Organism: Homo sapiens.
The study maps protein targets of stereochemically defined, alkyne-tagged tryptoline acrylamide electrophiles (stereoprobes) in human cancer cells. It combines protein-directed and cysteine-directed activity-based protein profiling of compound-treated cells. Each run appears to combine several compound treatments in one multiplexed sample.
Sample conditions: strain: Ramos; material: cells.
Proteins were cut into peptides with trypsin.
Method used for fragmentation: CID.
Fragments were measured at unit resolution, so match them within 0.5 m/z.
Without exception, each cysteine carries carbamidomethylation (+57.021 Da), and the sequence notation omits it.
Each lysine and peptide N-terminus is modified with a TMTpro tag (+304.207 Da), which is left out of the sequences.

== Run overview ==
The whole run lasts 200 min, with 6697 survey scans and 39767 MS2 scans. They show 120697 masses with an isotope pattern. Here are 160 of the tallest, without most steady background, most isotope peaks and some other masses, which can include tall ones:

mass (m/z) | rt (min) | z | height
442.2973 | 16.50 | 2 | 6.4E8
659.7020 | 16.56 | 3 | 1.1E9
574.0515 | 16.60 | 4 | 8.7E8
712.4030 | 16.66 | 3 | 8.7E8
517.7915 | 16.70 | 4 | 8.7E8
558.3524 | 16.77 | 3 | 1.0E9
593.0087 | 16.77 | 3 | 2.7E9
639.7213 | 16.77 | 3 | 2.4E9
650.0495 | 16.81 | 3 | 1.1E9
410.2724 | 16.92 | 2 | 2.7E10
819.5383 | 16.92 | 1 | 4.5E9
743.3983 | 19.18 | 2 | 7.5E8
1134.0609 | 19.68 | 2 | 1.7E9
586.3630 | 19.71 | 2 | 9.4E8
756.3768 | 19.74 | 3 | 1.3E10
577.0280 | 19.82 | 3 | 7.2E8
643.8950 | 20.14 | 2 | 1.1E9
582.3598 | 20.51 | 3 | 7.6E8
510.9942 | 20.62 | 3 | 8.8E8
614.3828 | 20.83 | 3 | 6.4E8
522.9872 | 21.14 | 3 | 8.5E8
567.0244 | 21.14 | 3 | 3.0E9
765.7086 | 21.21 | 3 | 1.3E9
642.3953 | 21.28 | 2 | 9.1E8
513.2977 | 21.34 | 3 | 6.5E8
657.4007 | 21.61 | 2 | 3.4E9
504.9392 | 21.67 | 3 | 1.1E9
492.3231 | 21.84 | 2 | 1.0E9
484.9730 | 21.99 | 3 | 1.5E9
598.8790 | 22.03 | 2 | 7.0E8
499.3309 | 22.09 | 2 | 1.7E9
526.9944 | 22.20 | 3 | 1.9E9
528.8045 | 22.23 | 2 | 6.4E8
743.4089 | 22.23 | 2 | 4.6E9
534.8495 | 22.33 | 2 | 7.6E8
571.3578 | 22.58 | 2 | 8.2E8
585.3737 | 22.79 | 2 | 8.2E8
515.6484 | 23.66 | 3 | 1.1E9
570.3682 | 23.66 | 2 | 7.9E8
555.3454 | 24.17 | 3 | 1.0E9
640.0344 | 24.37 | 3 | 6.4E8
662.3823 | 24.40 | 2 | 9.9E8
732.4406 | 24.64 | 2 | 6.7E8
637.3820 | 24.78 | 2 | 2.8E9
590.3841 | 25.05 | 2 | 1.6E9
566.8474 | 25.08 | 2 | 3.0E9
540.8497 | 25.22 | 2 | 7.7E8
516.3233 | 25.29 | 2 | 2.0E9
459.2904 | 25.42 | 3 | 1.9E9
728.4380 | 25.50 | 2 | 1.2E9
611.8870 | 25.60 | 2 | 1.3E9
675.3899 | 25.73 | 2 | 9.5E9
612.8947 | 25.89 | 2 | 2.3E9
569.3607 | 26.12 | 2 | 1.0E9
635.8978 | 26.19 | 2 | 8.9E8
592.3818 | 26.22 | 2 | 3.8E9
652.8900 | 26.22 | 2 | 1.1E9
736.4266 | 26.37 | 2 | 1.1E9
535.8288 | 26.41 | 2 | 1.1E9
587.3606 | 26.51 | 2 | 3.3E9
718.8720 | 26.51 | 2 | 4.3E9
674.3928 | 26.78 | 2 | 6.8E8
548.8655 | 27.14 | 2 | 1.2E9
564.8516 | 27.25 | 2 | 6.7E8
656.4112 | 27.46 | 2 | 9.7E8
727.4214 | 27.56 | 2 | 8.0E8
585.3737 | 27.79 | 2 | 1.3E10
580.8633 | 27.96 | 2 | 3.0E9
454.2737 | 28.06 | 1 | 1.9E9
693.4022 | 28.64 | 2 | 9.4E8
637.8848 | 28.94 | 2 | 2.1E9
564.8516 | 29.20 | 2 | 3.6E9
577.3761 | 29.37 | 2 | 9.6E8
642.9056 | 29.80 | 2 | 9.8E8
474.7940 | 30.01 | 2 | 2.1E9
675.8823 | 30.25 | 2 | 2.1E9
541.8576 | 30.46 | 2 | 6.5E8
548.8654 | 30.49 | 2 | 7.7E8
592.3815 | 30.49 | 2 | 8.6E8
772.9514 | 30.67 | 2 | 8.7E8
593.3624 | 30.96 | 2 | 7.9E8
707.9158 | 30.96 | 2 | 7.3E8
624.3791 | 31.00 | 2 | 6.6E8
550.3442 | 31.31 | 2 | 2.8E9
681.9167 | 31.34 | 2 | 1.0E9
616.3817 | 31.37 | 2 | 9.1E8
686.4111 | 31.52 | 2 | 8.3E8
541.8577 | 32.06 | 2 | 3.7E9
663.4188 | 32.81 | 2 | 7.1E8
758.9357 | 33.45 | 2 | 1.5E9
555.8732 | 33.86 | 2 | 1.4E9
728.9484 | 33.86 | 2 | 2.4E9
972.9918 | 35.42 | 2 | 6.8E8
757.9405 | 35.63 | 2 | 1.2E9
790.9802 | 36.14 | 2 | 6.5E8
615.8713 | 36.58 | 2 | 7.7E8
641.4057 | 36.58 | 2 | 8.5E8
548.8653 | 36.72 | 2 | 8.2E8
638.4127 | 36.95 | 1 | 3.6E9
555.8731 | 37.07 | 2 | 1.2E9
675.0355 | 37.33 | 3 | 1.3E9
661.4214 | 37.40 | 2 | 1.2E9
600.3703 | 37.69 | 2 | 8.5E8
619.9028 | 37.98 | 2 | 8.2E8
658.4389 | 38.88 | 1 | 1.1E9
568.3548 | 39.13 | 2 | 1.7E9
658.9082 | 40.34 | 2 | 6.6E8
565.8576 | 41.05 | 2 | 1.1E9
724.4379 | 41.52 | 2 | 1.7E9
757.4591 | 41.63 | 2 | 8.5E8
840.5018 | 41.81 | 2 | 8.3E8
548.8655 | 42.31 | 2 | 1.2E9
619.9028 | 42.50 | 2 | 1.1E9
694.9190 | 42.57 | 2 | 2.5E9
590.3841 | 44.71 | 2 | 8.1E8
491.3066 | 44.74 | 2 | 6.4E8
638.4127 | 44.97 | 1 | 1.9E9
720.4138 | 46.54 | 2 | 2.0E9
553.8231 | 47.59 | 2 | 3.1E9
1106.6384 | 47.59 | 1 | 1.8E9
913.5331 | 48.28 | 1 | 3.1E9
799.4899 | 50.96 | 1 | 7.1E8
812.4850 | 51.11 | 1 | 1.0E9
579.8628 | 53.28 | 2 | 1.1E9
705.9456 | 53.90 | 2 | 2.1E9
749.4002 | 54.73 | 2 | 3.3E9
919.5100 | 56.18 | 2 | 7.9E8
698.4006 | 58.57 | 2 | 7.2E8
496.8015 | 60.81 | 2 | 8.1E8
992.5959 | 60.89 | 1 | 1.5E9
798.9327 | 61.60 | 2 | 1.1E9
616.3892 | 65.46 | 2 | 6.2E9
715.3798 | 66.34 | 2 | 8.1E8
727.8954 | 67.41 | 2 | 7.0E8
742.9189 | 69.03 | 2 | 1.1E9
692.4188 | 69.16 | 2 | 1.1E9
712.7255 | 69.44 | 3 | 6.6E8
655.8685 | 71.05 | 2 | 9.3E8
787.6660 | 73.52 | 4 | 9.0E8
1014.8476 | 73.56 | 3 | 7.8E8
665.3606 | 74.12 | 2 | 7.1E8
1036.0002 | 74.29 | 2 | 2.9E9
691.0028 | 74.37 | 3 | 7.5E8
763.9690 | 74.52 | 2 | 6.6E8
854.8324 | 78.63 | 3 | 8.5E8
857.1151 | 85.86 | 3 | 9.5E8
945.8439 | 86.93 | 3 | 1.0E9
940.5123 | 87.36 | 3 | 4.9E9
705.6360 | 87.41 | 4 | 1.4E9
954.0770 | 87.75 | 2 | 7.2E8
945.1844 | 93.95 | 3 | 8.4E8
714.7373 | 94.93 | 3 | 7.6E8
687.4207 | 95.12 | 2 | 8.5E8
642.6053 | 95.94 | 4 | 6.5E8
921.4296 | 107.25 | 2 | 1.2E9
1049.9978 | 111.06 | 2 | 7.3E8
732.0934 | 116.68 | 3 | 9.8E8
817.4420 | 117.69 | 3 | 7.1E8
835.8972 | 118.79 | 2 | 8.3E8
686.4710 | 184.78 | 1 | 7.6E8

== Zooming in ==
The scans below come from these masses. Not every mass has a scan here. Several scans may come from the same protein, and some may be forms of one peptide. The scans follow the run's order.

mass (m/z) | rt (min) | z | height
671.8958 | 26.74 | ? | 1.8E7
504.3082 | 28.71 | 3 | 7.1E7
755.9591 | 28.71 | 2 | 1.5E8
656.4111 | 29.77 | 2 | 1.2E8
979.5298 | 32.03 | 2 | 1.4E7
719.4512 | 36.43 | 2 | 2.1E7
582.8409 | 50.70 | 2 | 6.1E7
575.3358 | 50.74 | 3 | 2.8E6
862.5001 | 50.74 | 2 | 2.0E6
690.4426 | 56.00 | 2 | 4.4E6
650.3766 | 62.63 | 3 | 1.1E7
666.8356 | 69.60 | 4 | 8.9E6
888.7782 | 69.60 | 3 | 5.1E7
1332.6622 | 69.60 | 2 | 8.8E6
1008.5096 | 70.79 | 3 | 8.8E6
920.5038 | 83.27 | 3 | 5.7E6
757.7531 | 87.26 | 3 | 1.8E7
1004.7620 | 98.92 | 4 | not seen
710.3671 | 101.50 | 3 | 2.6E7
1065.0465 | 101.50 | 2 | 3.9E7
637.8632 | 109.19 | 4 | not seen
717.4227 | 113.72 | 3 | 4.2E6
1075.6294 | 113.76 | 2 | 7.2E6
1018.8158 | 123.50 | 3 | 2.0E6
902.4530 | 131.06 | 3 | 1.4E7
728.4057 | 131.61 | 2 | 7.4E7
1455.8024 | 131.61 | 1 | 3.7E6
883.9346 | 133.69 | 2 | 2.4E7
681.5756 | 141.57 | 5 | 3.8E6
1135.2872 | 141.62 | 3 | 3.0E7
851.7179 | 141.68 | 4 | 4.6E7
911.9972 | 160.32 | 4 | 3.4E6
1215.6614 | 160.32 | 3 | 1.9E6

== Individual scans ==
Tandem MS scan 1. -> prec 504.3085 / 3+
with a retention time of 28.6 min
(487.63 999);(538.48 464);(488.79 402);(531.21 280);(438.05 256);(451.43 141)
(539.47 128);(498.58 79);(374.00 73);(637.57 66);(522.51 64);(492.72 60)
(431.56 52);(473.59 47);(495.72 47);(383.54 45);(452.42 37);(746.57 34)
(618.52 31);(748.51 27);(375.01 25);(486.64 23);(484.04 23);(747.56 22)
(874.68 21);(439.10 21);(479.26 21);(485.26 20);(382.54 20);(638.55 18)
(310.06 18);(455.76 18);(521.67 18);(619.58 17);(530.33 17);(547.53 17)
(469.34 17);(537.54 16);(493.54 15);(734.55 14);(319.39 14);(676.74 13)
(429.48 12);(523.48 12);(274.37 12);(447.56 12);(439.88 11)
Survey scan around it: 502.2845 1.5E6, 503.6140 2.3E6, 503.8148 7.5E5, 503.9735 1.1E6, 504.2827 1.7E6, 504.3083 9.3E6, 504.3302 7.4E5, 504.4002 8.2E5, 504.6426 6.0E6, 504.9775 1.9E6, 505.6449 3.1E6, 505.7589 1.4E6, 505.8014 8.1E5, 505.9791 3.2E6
What each peak is: 374.00 [b4^2] | 383.54 [y4^2] | 438.05 [b5^2] | 451.43 [y1] | 452.42 [y1+i] | 487.63 [b6^2] | 531.21 [b7^2] | 538.48 [y2] | 618.52 [b3] | 637.57 [y3] | 638.55 [y3+i] | 746.57 [b4] | 874.68 [b5]
Peptide call: ELAQQVSK
How sure: 0.99
Could also be: n/a

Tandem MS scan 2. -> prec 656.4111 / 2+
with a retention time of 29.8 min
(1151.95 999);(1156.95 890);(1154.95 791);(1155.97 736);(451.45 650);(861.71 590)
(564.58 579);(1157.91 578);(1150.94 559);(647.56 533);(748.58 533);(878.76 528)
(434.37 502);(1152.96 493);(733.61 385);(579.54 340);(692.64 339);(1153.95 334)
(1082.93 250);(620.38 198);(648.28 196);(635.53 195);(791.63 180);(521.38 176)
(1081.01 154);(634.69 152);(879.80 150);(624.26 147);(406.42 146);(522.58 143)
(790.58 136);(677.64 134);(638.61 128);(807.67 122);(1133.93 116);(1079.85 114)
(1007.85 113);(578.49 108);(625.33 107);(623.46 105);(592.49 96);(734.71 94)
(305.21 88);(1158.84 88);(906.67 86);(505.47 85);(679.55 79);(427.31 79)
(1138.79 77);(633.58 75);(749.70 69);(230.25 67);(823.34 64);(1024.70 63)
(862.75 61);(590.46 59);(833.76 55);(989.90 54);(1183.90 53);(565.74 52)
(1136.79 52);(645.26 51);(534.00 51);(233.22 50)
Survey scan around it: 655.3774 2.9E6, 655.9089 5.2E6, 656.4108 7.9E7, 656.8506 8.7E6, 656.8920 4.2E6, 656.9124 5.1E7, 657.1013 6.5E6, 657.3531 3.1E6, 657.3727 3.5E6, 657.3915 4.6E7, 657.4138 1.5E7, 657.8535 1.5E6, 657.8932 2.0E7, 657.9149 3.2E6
What each peak is: 406.42 [a1] | 434.37 [b1] | 451.45 [y1] | 505.47 [y2-17] | 578.49 [b3] | 635.53 [y3] | 647.56 [parent-18^2] | 790.58 [b5] | 861.71 [b6] | 862.75 [b6+i] | 878.76 [y6] | 879.80 [y6+i]
Peptide call: EGSVLAK
How sure: 0.90
Could also be: n/a

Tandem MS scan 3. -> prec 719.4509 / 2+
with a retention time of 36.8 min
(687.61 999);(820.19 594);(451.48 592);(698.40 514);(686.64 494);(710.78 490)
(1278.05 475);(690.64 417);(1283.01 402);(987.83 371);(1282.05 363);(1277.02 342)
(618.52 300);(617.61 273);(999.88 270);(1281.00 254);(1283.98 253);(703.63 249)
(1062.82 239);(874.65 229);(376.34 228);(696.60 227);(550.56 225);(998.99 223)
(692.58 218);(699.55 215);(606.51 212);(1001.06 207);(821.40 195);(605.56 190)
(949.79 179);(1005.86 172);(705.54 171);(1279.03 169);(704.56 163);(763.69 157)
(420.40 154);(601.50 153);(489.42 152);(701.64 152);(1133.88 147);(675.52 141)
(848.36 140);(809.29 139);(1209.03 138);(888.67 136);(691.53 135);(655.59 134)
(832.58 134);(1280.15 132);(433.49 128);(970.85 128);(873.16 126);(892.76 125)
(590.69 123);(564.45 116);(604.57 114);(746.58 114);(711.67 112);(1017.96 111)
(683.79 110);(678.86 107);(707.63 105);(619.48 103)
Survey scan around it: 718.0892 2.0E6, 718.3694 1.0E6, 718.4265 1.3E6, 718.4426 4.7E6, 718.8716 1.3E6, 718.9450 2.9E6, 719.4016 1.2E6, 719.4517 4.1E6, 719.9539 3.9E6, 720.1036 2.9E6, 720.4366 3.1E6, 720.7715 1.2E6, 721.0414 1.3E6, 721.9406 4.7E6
What each peak is: 376.34 [b1] | 433.49 [y1-18] | 451.48 [y1] | 489.42 [b2] | 564.45 [y2] | 617.61 [b3] | 692.58 [y3] | 710.78 [parent-18^2] | 746.58 [b4] | 874.65 [b5] | 949.79 [y5] | 987.83 [b6] | 1062.82 [y6]
Peptide call: ALQEQLK
How sure: 0.95
Could also be: n/a

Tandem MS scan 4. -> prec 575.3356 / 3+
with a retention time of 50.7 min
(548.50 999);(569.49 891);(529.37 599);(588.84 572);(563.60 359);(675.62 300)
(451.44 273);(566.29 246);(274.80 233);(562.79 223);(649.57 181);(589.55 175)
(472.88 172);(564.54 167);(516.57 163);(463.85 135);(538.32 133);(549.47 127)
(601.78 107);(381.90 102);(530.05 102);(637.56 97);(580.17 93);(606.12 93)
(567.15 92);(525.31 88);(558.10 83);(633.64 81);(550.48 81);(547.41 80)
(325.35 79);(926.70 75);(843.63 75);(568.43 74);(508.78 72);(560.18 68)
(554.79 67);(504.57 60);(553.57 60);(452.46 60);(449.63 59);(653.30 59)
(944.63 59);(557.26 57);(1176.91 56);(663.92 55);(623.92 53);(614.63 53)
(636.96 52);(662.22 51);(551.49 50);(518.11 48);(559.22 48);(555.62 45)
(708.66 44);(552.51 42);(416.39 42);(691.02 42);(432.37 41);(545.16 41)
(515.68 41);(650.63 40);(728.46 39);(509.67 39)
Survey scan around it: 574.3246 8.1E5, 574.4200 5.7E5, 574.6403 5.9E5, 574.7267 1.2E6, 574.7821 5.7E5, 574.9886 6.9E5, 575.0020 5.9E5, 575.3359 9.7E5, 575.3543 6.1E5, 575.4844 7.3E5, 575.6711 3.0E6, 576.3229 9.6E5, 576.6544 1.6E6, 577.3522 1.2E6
What each peak is: 325.35 [y3^2] | 451.44 [y1] | 452.46 [y1+i] | 463.85 [b7-18^2] | 472.88 [b7^2] | 516.57 [y7-18^2] | 525.31 [y7^2] | 529.37 [b8-18^2 or b2-18] | 538.32 [b8^2] | 547.41 [b2] | 548.50 [y2] | 549.47 [y2+i] | 569.49 [parent-18^3] | 580.17 [b9-18^2] | 588.84 [b9^2] | 589.55 [y9^2] | 637.56 [b10^2] | 649.57 [y3] | 650.63 [y3+i] | 675.62 [b4] | 843.63 [b6] | 926.70 [b7-18] | 944.63 [b7] | 1176.91 [b9]
Peptide call: LEGAPATMTPK
How sure: 0.99
Could also be: n/a

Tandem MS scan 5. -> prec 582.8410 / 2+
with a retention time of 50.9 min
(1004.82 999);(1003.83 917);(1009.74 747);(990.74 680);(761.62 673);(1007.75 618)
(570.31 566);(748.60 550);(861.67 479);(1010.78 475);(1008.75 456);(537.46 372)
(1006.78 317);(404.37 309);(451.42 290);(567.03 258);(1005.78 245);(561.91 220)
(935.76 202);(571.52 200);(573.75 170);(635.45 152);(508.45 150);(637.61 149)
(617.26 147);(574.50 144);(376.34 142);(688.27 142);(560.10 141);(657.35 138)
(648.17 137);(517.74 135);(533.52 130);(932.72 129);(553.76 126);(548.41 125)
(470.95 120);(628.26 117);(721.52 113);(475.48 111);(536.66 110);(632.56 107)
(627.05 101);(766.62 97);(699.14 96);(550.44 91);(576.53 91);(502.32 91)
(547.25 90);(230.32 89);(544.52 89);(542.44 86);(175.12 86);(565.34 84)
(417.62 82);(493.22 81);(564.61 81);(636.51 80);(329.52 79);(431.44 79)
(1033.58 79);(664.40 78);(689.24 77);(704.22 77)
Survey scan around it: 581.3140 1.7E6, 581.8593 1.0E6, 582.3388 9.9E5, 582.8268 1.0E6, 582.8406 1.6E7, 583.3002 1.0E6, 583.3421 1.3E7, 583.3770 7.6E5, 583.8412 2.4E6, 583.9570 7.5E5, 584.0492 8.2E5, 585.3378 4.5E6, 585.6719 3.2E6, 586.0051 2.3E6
What each peak is: 175.12 [y1] | 376.34 [a1] | 404.37 [b1] | 475.48 [b2] | 635.45 [b3] | 636.51 [b3+i] | 748.60 [b4] | 761.62 [y6] | 861.67 [b5] | 990.74 [b6]
Peptide call: VACLLER
How sure: 0.90
Could also be: n/a

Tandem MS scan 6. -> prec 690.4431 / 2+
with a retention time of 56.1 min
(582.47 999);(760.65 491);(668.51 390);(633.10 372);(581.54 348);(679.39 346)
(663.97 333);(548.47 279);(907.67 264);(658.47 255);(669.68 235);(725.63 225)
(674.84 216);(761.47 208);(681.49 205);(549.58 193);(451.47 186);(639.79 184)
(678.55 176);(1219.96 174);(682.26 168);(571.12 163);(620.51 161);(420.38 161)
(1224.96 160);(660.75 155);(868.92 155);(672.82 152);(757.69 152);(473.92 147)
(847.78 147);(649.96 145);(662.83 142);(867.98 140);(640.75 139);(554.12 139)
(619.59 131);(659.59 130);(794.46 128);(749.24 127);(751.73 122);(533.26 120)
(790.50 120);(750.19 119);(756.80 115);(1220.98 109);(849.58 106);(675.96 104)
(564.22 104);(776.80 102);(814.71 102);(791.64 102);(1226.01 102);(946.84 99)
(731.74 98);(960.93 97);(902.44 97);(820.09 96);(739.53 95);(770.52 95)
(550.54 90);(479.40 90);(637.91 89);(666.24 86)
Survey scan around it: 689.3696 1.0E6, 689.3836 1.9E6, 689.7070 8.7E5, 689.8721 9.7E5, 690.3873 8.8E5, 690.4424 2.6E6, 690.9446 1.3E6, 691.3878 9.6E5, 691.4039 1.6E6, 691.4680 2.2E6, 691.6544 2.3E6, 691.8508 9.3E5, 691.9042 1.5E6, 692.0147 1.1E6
What each peak is: 420.38 [b1] | 451.47 [y1] | 620.51 [b3] | 681.49 [parent-18^2] | 760.65 [y4] | 761.47 [y4+i] | 847.78 [y5]
Peptide call: DISPVLK
How sure: 0.25
Could also be: DLSPVLK - 0.25; DISPIVK - 0.25

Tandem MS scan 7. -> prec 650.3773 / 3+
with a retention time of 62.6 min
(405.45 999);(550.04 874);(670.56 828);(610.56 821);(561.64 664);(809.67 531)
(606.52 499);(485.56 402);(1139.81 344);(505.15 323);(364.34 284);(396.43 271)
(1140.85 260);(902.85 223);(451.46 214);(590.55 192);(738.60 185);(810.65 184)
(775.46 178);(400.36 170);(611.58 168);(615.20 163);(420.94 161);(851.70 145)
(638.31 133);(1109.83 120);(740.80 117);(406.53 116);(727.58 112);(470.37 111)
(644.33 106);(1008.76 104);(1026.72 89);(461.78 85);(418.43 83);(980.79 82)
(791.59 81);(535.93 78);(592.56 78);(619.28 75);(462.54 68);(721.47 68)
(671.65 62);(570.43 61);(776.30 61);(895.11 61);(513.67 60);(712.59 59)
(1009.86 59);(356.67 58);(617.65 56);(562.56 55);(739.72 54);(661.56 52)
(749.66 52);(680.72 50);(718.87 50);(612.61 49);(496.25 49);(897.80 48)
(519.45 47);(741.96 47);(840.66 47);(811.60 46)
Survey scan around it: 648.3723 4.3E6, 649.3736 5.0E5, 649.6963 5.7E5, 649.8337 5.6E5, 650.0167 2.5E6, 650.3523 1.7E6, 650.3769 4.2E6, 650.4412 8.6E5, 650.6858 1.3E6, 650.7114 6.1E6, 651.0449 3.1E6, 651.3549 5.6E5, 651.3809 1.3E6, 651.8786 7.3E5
What each peak is: 364.34 [b4^2] | 400.36 [y3] | 420.94 [b5^2] | 485.56 [b6^2] | 519.45 [b2] | 550.04 [b7^2] | 590.55 [b3] | 592.56 [y5-18] | 606.52 [b8^2] | 610.56 [y5] | 611.58 [y5+i] | 661.56 [b9-18^2] | 670.56 [b9^2] | 680.72 [y11^2] | 727.58 [b4] | 738.60 [y6] | 739.72 [y6+i] | 775.46 [b11^2] | 840.66 [b5] | 851.70 [y7] | 980.79 [y8] | 1109.83 [y9]
Peptide call: TLAHLEELQPLPQR
How sure: 0.99
Could also be: n/a

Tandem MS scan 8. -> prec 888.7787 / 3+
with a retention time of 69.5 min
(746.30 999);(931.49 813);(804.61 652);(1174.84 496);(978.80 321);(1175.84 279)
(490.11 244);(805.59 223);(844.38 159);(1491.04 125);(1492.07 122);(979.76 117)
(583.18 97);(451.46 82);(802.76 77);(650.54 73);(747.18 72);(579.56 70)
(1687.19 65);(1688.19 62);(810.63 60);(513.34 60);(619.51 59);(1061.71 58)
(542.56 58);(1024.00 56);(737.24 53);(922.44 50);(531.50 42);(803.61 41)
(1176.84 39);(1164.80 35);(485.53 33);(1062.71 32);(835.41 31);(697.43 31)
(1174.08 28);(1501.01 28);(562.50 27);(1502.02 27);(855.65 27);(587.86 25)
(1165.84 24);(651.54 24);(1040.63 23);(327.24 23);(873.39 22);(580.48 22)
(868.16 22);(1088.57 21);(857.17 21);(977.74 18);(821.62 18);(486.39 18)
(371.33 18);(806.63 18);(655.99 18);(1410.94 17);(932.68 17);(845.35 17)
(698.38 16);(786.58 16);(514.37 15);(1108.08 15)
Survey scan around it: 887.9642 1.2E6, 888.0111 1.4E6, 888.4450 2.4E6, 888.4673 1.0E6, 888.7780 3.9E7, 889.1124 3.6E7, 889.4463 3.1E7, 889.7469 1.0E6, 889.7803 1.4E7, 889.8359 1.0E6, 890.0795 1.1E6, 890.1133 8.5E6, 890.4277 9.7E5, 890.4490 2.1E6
What each peak is: 451.46 [y1] | 490.11 [y6^2] | 562.50 [y2-17] | 579.56 [y2] | 580.48 [y2+i] | 583.18 [y7^2] | 619.51 [b4] | 650.54 [y3] | 651.54 [y3+i] | 697.43 [y10^2] | 746.30 [y11^2] | 802.76 [y12^2] | 804.61 [b6] | 805.59 [b6+i] | 810.63 [y4] | 844.38 [b14^2] | 978.80 [y6] | 979.76 [y6+i] | 1061.71 [b8] | 1062.71 [b8+i] | 1164.80 [y7] | 1165.84 [y7+i] | 1174.84 [b9] | 1175.84 [b9+i] | 1491.04 [y11] | 1492.07 [y11+i] | 1501.01 [b13] | 1502.02 [b13+i]
Peptide call: GGAEGQPCLPGGDWPACAQK
How sure: 0.99
Could also be: n/a

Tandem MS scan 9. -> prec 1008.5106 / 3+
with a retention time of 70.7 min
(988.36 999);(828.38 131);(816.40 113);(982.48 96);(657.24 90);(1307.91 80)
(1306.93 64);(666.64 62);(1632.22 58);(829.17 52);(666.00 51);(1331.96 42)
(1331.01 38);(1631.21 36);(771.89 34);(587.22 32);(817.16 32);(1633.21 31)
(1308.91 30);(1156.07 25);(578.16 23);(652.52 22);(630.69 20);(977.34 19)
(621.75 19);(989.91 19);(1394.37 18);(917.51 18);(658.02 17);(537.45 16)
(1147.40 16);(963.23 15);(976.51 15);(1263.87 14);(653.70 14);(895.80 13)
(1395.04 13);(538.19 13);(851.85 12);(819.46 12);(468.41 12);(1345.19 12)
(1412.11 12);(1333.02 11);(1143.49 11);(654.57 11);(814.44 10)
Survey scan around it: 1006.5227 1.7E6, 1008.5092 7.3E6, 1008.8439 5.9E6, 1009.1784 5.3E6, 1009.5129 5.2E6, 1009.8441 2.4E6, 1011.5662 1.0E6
What each peak is: none
Peptide call: none found

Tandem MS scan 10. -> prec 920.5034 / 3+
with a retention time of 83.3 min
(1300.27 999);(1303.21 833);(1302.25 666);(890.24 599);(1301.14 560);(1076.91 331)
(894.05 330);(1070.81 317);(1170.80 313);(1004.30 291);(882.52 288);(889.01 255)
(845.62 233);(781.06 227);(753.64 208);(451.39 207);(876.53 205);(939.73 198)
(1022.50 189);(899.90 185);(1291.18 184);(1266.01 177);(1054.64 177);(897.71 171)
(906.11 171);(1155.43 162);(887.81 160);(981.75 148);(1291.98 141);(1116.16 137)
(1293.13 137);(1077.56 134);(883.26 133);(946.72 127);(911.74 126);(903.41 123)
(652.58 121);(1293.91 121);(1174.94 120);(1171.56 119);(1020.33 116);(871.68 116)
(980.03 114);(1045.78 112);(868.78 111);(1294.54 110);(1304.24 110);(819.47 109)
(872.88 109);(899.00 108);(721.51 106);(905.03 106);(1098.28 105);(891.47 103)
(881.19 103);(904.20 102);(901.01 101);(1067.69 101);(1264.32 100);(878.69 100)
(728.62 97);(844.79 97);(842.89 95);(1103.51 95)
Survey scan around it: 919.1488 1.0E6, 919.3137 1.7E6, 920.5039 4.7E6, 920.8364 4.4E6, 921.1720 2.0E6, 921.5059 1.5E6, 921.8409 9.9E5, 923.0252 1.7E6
What each peak is: 451.39 [y1] | 652.58 [y3] | 721.51 [b4] | 753.64 [y4] | 781.06 [y8^2 or y15^3] | 845.62 [y9^2] | 868.78 [b5] | 882.52 [y5] | 890.24 [b10^2] | 903.41 [y10^2] | 939.73 [b11^2] | 946.72 [y11^2] | 981.75 [y6] | 1004.30 [b12^2] | 1020.33 [y12^2] | 1054.64 [b13^2] | 1070.81 [b7] | 1076.91 [y13^2] | 1098.28 [b14^2] | 1155.43 [b15^2] | 1170.80 [y15^2]
Peptide call: DTSLFSDEFKVETSNK
How sure: 0.99
Could also be: n/a

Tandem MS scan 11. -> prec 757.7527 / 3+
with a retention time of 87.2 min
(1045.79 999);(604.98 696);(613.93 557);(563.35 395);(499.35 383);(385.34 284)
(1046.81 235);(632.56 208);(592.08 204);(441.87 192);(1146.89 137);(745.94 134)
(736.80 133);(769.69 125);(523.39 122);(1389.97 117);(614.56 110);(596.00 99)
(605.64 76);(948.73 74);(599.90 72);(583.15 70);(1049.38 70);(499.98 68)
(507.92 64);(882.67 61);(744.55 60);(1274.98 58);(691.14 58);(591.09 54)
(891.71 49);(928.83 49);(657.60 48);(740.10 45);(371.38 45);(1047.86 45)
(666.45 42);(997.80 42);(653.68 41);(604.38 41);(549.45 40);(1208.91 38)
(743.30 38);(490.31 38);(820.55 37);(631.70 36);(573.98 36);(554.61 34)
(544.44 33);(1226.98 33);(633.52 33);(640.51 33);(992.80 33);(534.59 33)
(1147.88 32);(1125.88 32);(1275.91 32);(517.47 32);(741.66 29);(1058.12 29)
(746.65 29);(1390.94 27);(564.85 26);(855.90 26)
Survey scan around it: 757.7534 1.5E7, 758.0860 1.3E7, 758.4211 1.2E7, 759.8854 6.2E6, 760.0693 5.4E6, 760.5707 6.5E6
What each peak is: 385.34 [b4^2] | 441.87 [b5^2] | 499.35 [b6^2] | 517.47 [b2] | 523.39 [y9^2] | 544.44 [y4] | 563.35 [b7^2] | 573.98 [y10^2] | 604.98 [b8-18^2] | 613.93 [b8^2] | 632.56 [b3] | 633.52 [b3+i] | 657.60 [y5] | 691.14 [b10^2] | 741.66 [a4] | 744.55 [y6] | 769.69 [b4] | 820.55 [y14^2] | 882.67 [b5] | 891.71 [y7] | 928.83 [b14^2] | 948.73 [y8] | 992.80 [b15^2] | 997.80 [b6] | 1045.79 [y9] | 1046.81 [y9+i] | 1049.38 [b16^2] | 1125.88 [b7] | 1146.89 [y10] | 1147.88 [y10+i] | 1226.98 [b8] | 1274.98 [y11] | 1275.91 [y11+i] | 1389.97 [y12] | 1390.94 [y12+i]
Peptide call: LVDHIDQTPGFSLQQLR
How sure: 0.99
Could also be: n/a

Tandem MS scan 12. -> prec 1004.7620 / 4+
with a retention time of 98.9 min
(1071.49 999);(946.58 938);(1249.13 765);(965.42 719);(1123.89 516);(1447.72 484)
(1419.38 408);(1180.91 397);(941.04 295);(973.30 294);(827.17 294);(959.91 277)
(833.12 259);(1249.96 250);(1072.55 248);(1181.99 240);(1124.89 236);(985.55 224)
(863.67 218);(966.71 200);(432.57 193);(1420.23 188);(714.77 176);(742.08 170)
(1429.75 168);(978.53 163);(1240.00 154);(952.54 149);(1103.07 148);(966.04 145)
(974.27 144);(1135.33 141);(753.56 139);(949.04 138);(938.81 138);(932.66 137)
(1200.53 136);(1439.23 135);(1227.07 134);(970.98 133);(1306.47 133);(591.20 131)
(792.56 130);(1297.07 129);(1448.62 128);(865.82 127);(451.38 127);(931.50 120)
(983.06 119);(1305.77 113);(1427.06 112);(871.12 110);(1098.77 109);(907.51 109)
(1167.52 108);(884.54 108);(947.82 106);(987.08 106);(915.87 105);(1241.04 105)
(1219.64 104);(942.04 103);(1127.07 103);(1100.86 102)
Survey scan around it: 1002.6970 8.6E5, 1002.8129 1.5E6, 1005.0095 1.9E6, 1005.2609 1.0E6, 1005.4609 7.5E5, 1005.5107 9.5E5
What each peak is: 714.77 [y16^3] | 742.08 [y10^2] | 792.56 [b5] | 827.17 [y12^2 or y19-18^3] | 863.67 [b6] | 938.81 [b15^2] | 946.58 [y22^3] | 965.42 [y23^3] | 987.08 [b16^2] | 1071.49 [y16^2] | 1123.89 [b8] | 1124.89 [b8+i] | 1180.91 [b9] | 1181.99 [b9+i] | 1249.13 [y19^2] | 1305.77 [y20^2]
Peptide call: NSSAQAFLGPENPEEPYLDGINYNCVAPGKR
How sure: 0.90
Could also be: n/a

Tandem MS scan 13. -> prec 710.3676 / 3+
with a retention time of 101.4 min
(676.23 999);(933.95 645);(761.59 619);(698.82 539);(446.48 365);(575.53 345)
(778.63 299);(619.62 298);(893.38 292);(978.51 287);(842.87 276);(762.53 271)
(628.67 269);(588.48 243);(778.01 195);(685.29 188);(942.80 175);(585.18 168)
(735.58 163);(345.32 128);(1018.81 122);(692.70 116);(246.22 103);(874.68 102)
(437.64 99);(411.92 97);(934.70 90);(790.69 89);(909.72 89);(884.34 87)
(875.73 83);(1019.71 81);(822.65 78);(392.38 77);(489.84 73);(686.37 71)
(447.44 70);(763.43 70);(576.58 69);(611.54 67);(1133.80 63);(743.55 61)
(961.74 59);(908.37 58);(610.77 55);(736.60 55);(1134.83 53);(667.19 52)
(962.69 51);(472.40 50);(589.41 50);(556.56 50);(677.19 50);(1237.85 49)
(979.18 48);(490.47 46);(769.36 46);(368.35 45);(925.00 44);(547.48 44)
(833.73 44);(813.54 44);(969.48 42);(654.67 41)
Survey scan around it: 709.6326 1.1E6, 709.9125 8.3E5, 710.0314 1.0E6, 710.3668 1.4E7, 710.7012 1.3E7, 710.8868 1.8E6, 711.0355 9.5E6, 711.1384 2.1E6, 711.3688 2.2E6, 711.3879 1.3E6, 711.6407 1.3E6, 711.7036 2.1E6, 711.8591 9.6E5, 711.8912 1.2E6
What each peak is: 246.22 [y2] | 345.32 [y3] | 392.38 [b1] | 411.92 [b5^2] | 446.48 [y4] | 447.44 [y4+i] | 547.48 [b8-18^2] | 556.56 [b8^2] | 575.53 [y5] | 576.58 [y5+i] | 585.18 [b9^2] | 588.48 [b3] | 589.41 [b3+i] | 619.62 [b10-18^2] | 628.67 [b10^2] | 654.67 [y12^2] | 676.23 [b11-18^2] | 685.29 [b11^2] | 735.58 [b4] | 736.60 [b4+i] | 743.55 [y6-18] | 761.59 [y6] | 762.53 [y6+i] | 778.01 [b12^2] | 822.65 [b5] | 833.73 [b13-18^2] | 842.87 [b13^2] | 874.68 [y7] | 884.34 [b14-18^2] | 893.38 [b14^2] | 909.72 [b6] | 933.95 [b15-18^2] | 942.80 [b15^2] | 961.74 [y8] | 1018.81 [y9] | 1019.71 [y9+i] | 1133.80 [y10] | 1134.83 [y10+i] | 1237.85 [b10-18]
Peptide call: SPVFSSSDGSLWETVAR
How sure: 0.99
Could also be: n/a

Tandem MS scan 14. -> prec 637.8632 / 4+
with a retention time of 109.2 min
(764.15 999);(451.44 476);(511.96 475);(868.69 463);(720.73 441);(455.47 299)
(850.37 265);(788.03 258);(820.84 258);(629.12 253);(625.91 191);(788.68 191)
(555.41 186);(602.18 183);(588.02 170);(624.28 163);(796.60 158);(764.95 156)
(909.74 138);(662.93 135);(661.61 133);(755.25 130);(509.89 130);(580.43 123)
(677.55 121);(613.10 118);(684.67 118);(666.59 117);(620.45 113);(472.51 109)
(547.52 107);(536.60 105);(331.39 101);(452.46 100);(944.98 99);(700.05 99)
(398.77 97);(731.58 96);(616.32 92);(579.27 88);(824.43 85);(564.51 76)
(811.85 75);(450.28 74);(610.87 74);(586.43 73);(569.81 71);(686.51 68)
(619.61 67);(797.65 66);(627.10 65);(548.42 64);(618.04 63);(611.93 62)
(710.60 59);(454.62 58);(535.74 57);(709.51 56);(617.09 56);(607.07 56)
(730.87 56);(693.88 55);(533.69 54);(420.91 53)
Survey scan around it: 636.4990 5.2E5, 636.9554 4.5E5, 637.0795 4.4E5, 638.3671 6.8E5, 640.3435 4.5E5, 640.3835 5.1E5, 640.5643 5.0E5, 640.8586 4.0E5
What each peak is: 331.39 [y3^2] | 451.44 [y1] | 511.96 [b6^2] | 547.52 [y2-17 or y12^3] | 564.51 [y2] | 613.10 [b8^2] | 661.61 [y3] | 662.93 [y9^2] | 720.73 [y10^2] | 764.15 [y11^2] | 796.60 [b4] | 797.65 [b4+i] | 820.84 [y12^2] | 909.74 [b5] | 944.98 [b14^2]
Peptide call: FSQELLSN[Deamidated]GELNHLPLK
How sure: 0.95
Could also be: n/a

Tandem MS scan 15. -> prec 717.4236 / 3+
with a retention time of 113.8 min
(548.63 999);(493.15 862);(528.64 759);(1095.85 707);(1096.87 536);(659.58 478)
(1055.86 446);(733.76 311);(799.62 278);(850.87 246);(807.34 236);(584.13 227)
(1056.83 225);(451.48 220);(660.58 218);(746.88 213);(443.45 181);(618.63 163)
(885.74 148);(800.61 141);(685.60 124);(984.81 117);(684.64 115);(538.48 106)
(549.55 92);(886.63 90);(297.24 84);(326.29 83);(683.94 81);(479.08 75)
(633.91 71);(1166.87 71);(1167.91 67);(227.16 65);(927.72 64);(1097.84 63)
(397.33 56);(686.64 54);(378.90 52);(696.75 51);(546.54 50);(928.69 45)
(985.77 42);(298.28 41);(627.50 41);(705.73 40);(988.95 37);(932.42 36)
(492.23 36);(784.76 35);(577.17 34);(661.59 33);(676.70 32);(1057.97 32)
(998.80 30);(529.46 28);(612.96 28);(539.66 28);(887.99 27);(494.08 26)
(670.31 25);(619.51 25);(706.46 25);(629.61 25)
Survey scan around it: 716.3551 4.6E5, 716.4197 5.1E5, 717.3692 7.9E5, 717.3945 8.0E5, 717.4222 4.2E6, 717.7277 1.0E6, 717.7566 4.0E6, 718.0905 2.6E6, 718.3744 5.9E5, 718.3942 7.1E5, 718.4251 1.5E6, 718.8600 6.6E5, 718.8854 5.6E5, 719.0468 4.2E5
What each peak is: 443.45 [b6^2] | 493.15 [b7^2] | 528.64 [b8^2 or b3-18] | 546.54 [b3] | 548.63 [y10^2] | 577.17 [b9^2] | 584.13 [y11^2] | 659.58 [b4] | 660.58 [b4+i] | 676.70 [b11^2] | 684.64 [y6-18] | 685.60 [y6-17] | 686.64 [y6-17+i] | 746.88 [y14^2] | 799.62 [y7] | 800.61 [y7+i] | 885.74 [b6] | 886.63 [b6+i] | 927.72 [y8] | 928.69 [y8+i] | 932.42 [b16^2] | 984.81 [b7] | 985.77 [b7+i] | 988.95 [b17^2] | 998.80 [y9] | 1055.86 [b8] | 1056.83 [b8+i] | 1095.85 [y10] | 1096.87 [y10+i] | 1166.87 [y11]
Peptide call: AVALPEVAPAQPLTEALR
How sure: 0.99
Could also be: n/a

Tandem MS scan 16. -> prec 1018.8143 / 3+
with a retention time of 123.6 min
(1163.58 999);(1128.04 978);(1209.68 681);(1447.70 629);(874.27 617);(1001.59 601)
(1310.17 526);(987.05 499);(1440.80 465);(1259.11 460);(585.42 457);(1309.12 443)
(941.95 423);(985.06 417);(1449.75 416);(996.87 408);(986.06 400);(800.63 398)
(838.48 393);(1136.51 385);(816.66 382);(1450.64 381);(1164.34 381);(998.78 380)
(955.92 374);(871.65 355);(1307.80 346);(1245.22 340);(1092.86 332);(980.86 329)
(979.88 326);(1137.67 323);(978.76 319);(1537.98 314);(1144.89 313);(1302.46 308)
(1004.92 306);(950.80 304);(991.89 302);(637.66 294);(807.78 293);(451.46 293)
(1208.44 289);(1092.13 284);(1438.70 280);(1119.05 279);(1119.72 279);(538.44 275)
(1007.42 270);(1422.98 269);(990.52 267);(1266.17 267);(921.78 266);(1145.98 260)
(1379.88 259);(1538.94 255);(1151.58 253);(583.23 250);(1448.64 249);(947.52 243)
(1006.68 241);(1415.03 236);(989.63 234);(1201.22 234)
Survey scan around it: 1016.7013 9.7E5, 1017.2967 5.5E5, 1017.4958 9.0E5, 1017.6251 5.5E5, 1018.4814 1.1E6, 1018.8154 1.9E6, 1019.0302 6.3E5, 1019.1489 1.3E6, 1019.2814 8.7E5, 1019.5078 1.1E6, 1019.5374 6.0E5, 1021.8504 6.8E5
What each peak is: 538.44 [y4] | 800.63 [y6] | 871.65 [y7] | 874.27 [b12^2] | 921.78 [b5] | 955.92 [b13^2] | 990.52 [b6-18] | 1092.86 [b15^2] | 1119.05 [b16-18^2] | 1128.04 [b16^2] | 1209.68 [b17^2] | 1259.11 [b18^2] | 1302.46 [y21^2] | 1307.80 [y10] | 1440.80 [b21^2]
Peptide call: FLELNSEQN[Deamidated]HDDYCLAYVFTDR
How sure: 0.45
Could also be: FLELNSEQ[Deamidated]NHDDYCLAYVFTDR - 0.35

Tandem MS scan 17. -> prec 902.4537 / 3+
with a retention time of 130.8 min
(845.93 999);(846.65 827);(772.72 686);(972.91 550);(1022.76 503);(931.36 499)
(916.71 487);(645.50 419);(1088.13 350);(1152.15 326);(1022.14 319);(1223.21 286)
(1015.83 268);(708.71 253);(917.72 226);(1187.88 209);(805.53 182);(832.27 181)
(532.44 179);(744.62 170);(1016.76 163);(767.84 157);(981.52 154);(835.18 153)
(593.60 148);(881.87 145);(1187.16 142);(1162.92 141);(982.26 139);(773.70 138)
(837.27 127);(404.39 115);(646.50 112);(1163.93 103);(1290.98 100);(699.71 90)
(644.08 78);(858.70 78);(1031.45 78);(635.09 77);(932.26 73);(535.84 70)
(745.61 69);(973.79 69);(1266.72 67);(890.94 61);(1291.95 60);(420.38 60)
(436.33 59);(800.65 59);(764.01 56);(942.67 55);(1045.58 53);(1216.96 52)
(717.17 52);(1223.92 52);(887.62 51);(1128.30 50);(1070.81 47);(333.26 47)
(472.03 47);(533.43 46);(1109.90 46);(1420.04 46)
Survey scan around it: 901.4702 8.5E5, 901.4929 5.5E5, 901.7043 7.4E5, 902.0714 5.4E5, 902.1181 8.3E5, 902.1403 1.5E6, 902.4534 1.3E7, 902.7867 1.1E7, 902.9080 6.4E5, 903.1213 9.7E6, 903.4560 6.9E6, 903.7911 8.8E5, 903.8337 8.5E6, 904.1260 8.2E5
What each peak is: 333.26 [y3] | 404.39 [y4] | 420.38 [b1] | 436.33 [b6^2] | 472.03 [b7^2] | 532.44 [y5] | 533.43 [y5+i] | 535.84 [b8^2] | 593.60 [b9^2] | 644.08 [b10^2] | 645.50 [y6] | 646.50 [y6+i] | 699.71 [b11-18^2] | 708.71 [b11^2] | 744.62 [y7] | 745.61 [y7+i] | 772.72 [b12^2] | 800.65 [b5] | 837.27 [b13-18^2] | 845.93 [b13^2] | 916.71 [y9] | 917.72 [y9+i] | 931.36 [b15^2] | 942.67 [b7] | 972.91 [b16-18^2] | 981.52 [b16^2] | 1015.83 [y10] | 1016.76 [y10+i] | 1022.14 [b17-18^2] | 1031.45 [b17^2] | 1070.81 [b8] | 1162.92 [y11] | 1163.93 [y11+i] | 1187.16 [b20^2] | 1290.98 [y12] | 1291.95 [y12+i] | 1420.04 [y13]
Peptide call: DGHADAAQDTEQFVATVLQAASR
How sure: 0.99
Could also be: n/a

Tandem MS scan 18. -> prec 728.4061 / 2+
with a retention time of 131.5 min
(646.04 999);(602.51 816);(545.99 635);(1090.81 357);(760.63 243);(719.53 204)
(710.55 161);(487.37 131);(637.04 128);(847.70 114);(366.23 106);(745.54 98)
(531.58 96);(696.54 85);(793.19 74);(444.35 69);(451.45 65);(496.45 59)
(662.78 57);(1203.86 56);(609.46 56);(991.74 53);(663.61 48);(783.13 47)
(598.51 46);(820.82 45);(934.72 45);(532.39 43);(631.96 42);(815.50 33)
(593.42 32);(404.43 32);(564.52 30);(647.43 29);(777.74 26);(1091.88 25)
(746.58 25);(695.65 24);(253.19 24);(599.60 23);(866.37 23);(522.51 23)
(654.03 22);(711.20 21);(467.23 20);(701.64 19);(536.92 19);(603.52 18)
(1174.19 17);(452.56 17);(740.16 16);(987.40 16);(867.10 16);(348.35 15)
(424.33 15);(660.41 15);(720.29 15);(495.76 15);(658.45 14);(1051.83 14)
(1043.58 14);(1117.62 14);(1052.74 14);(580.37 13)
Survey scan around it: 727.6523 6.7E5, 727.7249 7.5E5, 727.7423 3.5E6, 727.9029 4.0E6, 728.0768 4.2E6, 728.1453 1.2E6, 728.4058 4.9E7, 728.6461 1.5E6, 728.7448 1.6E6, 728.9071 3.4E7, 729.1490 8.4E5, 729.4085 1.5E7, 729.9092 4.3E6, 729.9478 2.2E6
What each peak is: 253.19 [y2] | 366.23 [y3] | 404.43 [b1] | 522.51 [y5] | 609.46 [y6] | 647.43 [b3] | 696.54 [y7] | 719.53 [parent-18^2] | 760.63 [b4] | 847.70 [b5] | 934.72 [b6] | 991.74 [b7] | 1090.81 [b8] | 1091.88 [b8+i] | 1203.86 [b9]
Peptide call: VQDLSSGVLSF
How sure: 0.99
Could also be: n/a

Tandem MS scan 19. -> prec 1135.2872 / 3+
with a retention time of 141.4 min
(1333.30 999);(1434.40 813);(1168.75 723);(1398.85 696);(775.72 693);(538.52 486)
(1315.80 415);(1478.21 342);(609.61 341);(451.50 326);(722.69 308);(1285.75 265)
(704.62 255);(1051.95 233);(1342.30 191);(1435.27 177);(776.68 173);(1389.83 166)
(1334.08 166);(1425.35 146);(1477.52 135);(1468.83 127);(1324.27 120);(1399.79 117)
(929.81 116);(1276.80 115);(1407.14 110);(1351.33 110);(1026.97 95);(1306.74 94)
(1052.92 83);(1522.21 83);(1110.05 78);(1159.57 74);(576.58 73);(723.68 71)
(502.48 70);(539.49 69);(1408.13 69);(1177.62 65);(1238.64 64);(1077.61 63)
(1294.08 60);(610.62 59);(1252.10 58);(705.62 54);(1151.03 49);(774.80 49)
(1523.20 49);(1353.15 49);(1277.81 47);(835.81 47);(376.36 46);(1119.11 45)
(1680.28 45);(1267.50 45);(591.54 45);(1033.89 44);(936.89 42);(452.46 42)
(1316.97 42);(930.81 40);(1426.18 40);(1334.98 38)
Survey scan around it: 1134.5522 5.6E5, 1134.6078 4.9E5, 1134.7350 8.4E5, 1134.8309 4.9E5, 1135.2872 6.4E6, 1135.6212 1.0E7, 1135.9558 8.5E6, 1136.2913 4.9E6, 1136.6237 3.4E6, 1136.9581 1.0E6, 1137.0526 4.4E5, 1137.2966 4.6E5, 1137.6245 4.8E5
What each peak is: 376.36 [b1] | 451.50 [y1] | 452.46 [y1+i] | 538.52 [y2] | 539.49 [y2+i] | 576.58 [b3] | 591.54 [y3-18] | 609.61 [y3] | 610.62 [y3+i] | 704.62 [b4] | 722.69 [y4] | 723.68 [y4+i] | 775.72 [b5] | 776.68 [b5+i] | 835.81 [y5] | 929.81 [b7] | 930.81 [b7+i] | 936.89 [y6] | 1026.97 [b19^2] | 1033.89 [y7-18] | 1051.95 [y7] | 1052.92 [y7+i] | 1151.03 [y8] | 1238.64 [y22^2] | 1294.08 [b11] | 1477.52 [b28^2]
Peptide call: ATVQAPGPPGLLDGTADDATTVDTLLASK
How sure: 0.99
Could also be: n/a

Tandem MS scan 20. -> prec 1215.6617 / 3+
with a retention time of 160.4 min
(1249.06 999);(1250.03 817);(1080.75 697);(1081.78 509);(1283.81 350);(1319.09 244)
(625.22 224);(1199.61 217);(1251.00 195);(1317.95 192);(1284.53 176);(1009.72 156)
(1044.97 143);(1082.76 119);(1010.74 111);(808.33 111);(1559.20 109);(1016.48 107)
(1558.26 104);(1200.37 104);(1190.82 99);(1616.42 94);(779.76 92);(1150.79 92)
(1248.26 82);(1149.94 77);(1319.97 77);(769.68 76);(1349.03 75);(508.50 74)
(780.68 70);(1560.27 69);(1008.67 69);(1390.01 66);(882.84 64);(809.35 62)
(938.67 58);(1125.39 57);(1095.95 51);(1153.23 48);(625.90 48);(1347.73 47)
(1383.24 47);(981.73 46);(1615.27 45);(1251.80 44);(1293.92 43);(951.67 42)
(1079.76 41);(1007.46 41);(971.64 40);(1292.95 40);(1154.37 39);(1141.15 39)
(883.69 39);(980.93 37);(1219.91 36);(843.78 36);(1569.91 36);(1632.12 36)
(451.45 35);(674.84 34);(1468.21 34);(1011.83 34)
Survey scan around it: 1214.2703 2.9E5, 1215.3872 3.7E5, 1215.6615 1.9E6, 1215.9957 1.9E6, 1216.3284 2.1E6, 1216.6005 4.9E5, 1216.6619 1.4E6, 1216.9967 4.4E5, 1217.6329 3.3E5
What each peak is: 451.45 [y1] | 508.50 [y2] | 625.22 [y10^2] | 674.84 [y11^2] | 769.68 [y5] | 779.76 [y13^2] | 808.33 [y14^2] | 843.78 [y15^2] | 882.84 [y6] | 883.69 [y6+i] | 938.67 [b7] | 971.64 [b18-18^2] | 980.93 [b18^2] | 1009.72 [b8] | 1010.74 [b8+i] | 1016.48 [b19^2] | 1044.97 [b20^2] | 1080.75 [b9] | 1081.78 [b9+i] | 1199.61 [b23^2] | 1249.06 [y10] | 1250.03 [y10+i] | 1292.95 [b11] | 1319.09 [y25^2] | 1558.26 [y13] | 1559.20 [y13+i] | 1615.27 [y14]
Peptide call: STSASAEAAPDGPALEEAAGPLVPGLVLGGFGK
How sure: 0.90
Could also be: n/a

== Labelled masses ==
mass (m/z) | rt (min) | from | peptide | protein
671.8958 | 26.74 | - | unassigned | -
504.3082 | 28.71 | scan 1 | ELAQQVSK | DDX51
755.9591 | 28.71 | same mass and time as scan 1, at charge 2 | ELAQQVSK | DDX51
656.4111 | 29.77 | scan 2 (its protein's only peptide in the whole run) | EGSVLAK | HROB (rests on one peptide)
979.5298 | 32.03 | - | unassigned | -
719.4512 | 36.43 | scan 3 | ALQEQLK | MCM10
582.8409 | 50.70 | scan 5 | VACLLER | BRAT1
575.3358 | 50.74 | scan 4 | LEGAPATMTPK | MCM10
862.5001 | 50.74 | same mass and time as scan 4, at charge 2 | LEGAPATMTPK | MCM10
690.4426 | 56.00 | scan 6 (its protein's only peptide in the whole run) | DISPVLK (only a guess) | OR10K1 (or a close relative), if the peptide is right (rests on one peptide)
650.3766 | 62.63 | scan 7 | TLAHLEELQPLPQR | BRAT1
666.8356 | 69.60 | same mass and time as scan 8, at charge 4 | GGAEGQPCLPGGDWPACAQK | BRAT1
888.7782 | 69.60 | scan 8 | GGAEGQPCLPGGDWPACAQK | BRAT1
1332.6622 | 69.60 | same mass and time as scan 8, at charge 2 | GGAEGQPCLPGGDWPACAQK | BRAT1
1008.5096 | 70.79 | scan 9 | unassigned | -
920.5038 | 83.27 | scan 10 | DTSLFSDEFKVETSNK | ADAM10
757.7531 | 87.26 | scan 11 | LVDHIDQTPGFSLQQLR | DDX51
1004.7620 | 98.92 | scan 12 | NSSAQAFLGPENPEEPYLDGINYNCVAPGKR | SMC1A
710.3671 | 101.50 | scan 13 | SPVFSSSDGSLWETVAR | BRAT1
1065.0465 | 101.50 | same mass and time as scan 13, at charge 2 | SPVFSSSDGSLWETVAR | BRAT1
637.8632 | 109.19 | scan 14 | FSQELLSN[Deamidated]GELNHLPLK | UBTF
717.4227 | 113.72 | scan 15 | AVALPEVAPAQPLTEALR | BRAT1
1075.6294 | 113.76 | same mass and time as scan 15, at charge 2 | AVALPEVAPAQPLTEALR | BRAT1
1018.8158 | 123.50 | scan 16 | FLELNSEQN[Deamidated]HDDYCLAYVFTDR (only a guess) | ADAM10, if the peptide is right
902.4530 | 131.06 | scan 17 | DGHADAAQDTEQFVATVLQAASR | BRAT1
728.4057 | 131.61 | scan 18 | VQDLSSGVLSF | BRAT1
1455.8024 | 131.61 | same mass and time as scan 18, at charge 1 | VQDLSSGVLSF | BRAT1
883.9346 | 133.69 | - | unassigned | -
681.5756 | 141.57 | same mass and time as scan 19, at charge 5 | ATVQAPGPPGLLDGTADDATTVDTLLASK | BRAT1
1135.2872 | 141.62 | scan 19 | ATVQAPGPPGLLDGTADDATTVDTLLASK | BRAT1
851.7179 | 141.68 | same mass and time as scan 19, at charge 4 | ATVQAPGPPGLLDGTADDATTVDTLLASK | BRAT1
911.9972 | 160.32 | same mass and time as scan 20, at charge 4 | STSASAEAAPDGPALEEAAGPLVPGLVLGGFGK | DDX51
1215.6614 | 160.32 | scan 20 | STSASAEAAPDGPALEEAAGPLVPGLVLGGFGK | DDX51

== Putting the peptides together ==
- Scans 1, 11 and 20: 3 peptides of ATP-dependent RNA helicase DDX51 (DDX51, Q8N8A6). These scans cover residues 136-168, 292-299 and 350-366 of its 666 residues.
- Scans 3 and 4: 2 peptides of Protein MCM10 homolog (MCM10, Q7L590). These scans cover residues 128-134 and 617-627 of its 875 residues.
- Scans 5, 7, 8, 13, 15, 17, 18 and 19: 8 peptides of Integrator complex assembly factor BRAT1 (BRAT1, Q6PJG6). These scans cover residues 65-75, 178-197, 244-250, 269-285, 330-358, 368-381, 622-644 and 676-693 of its 821 residues.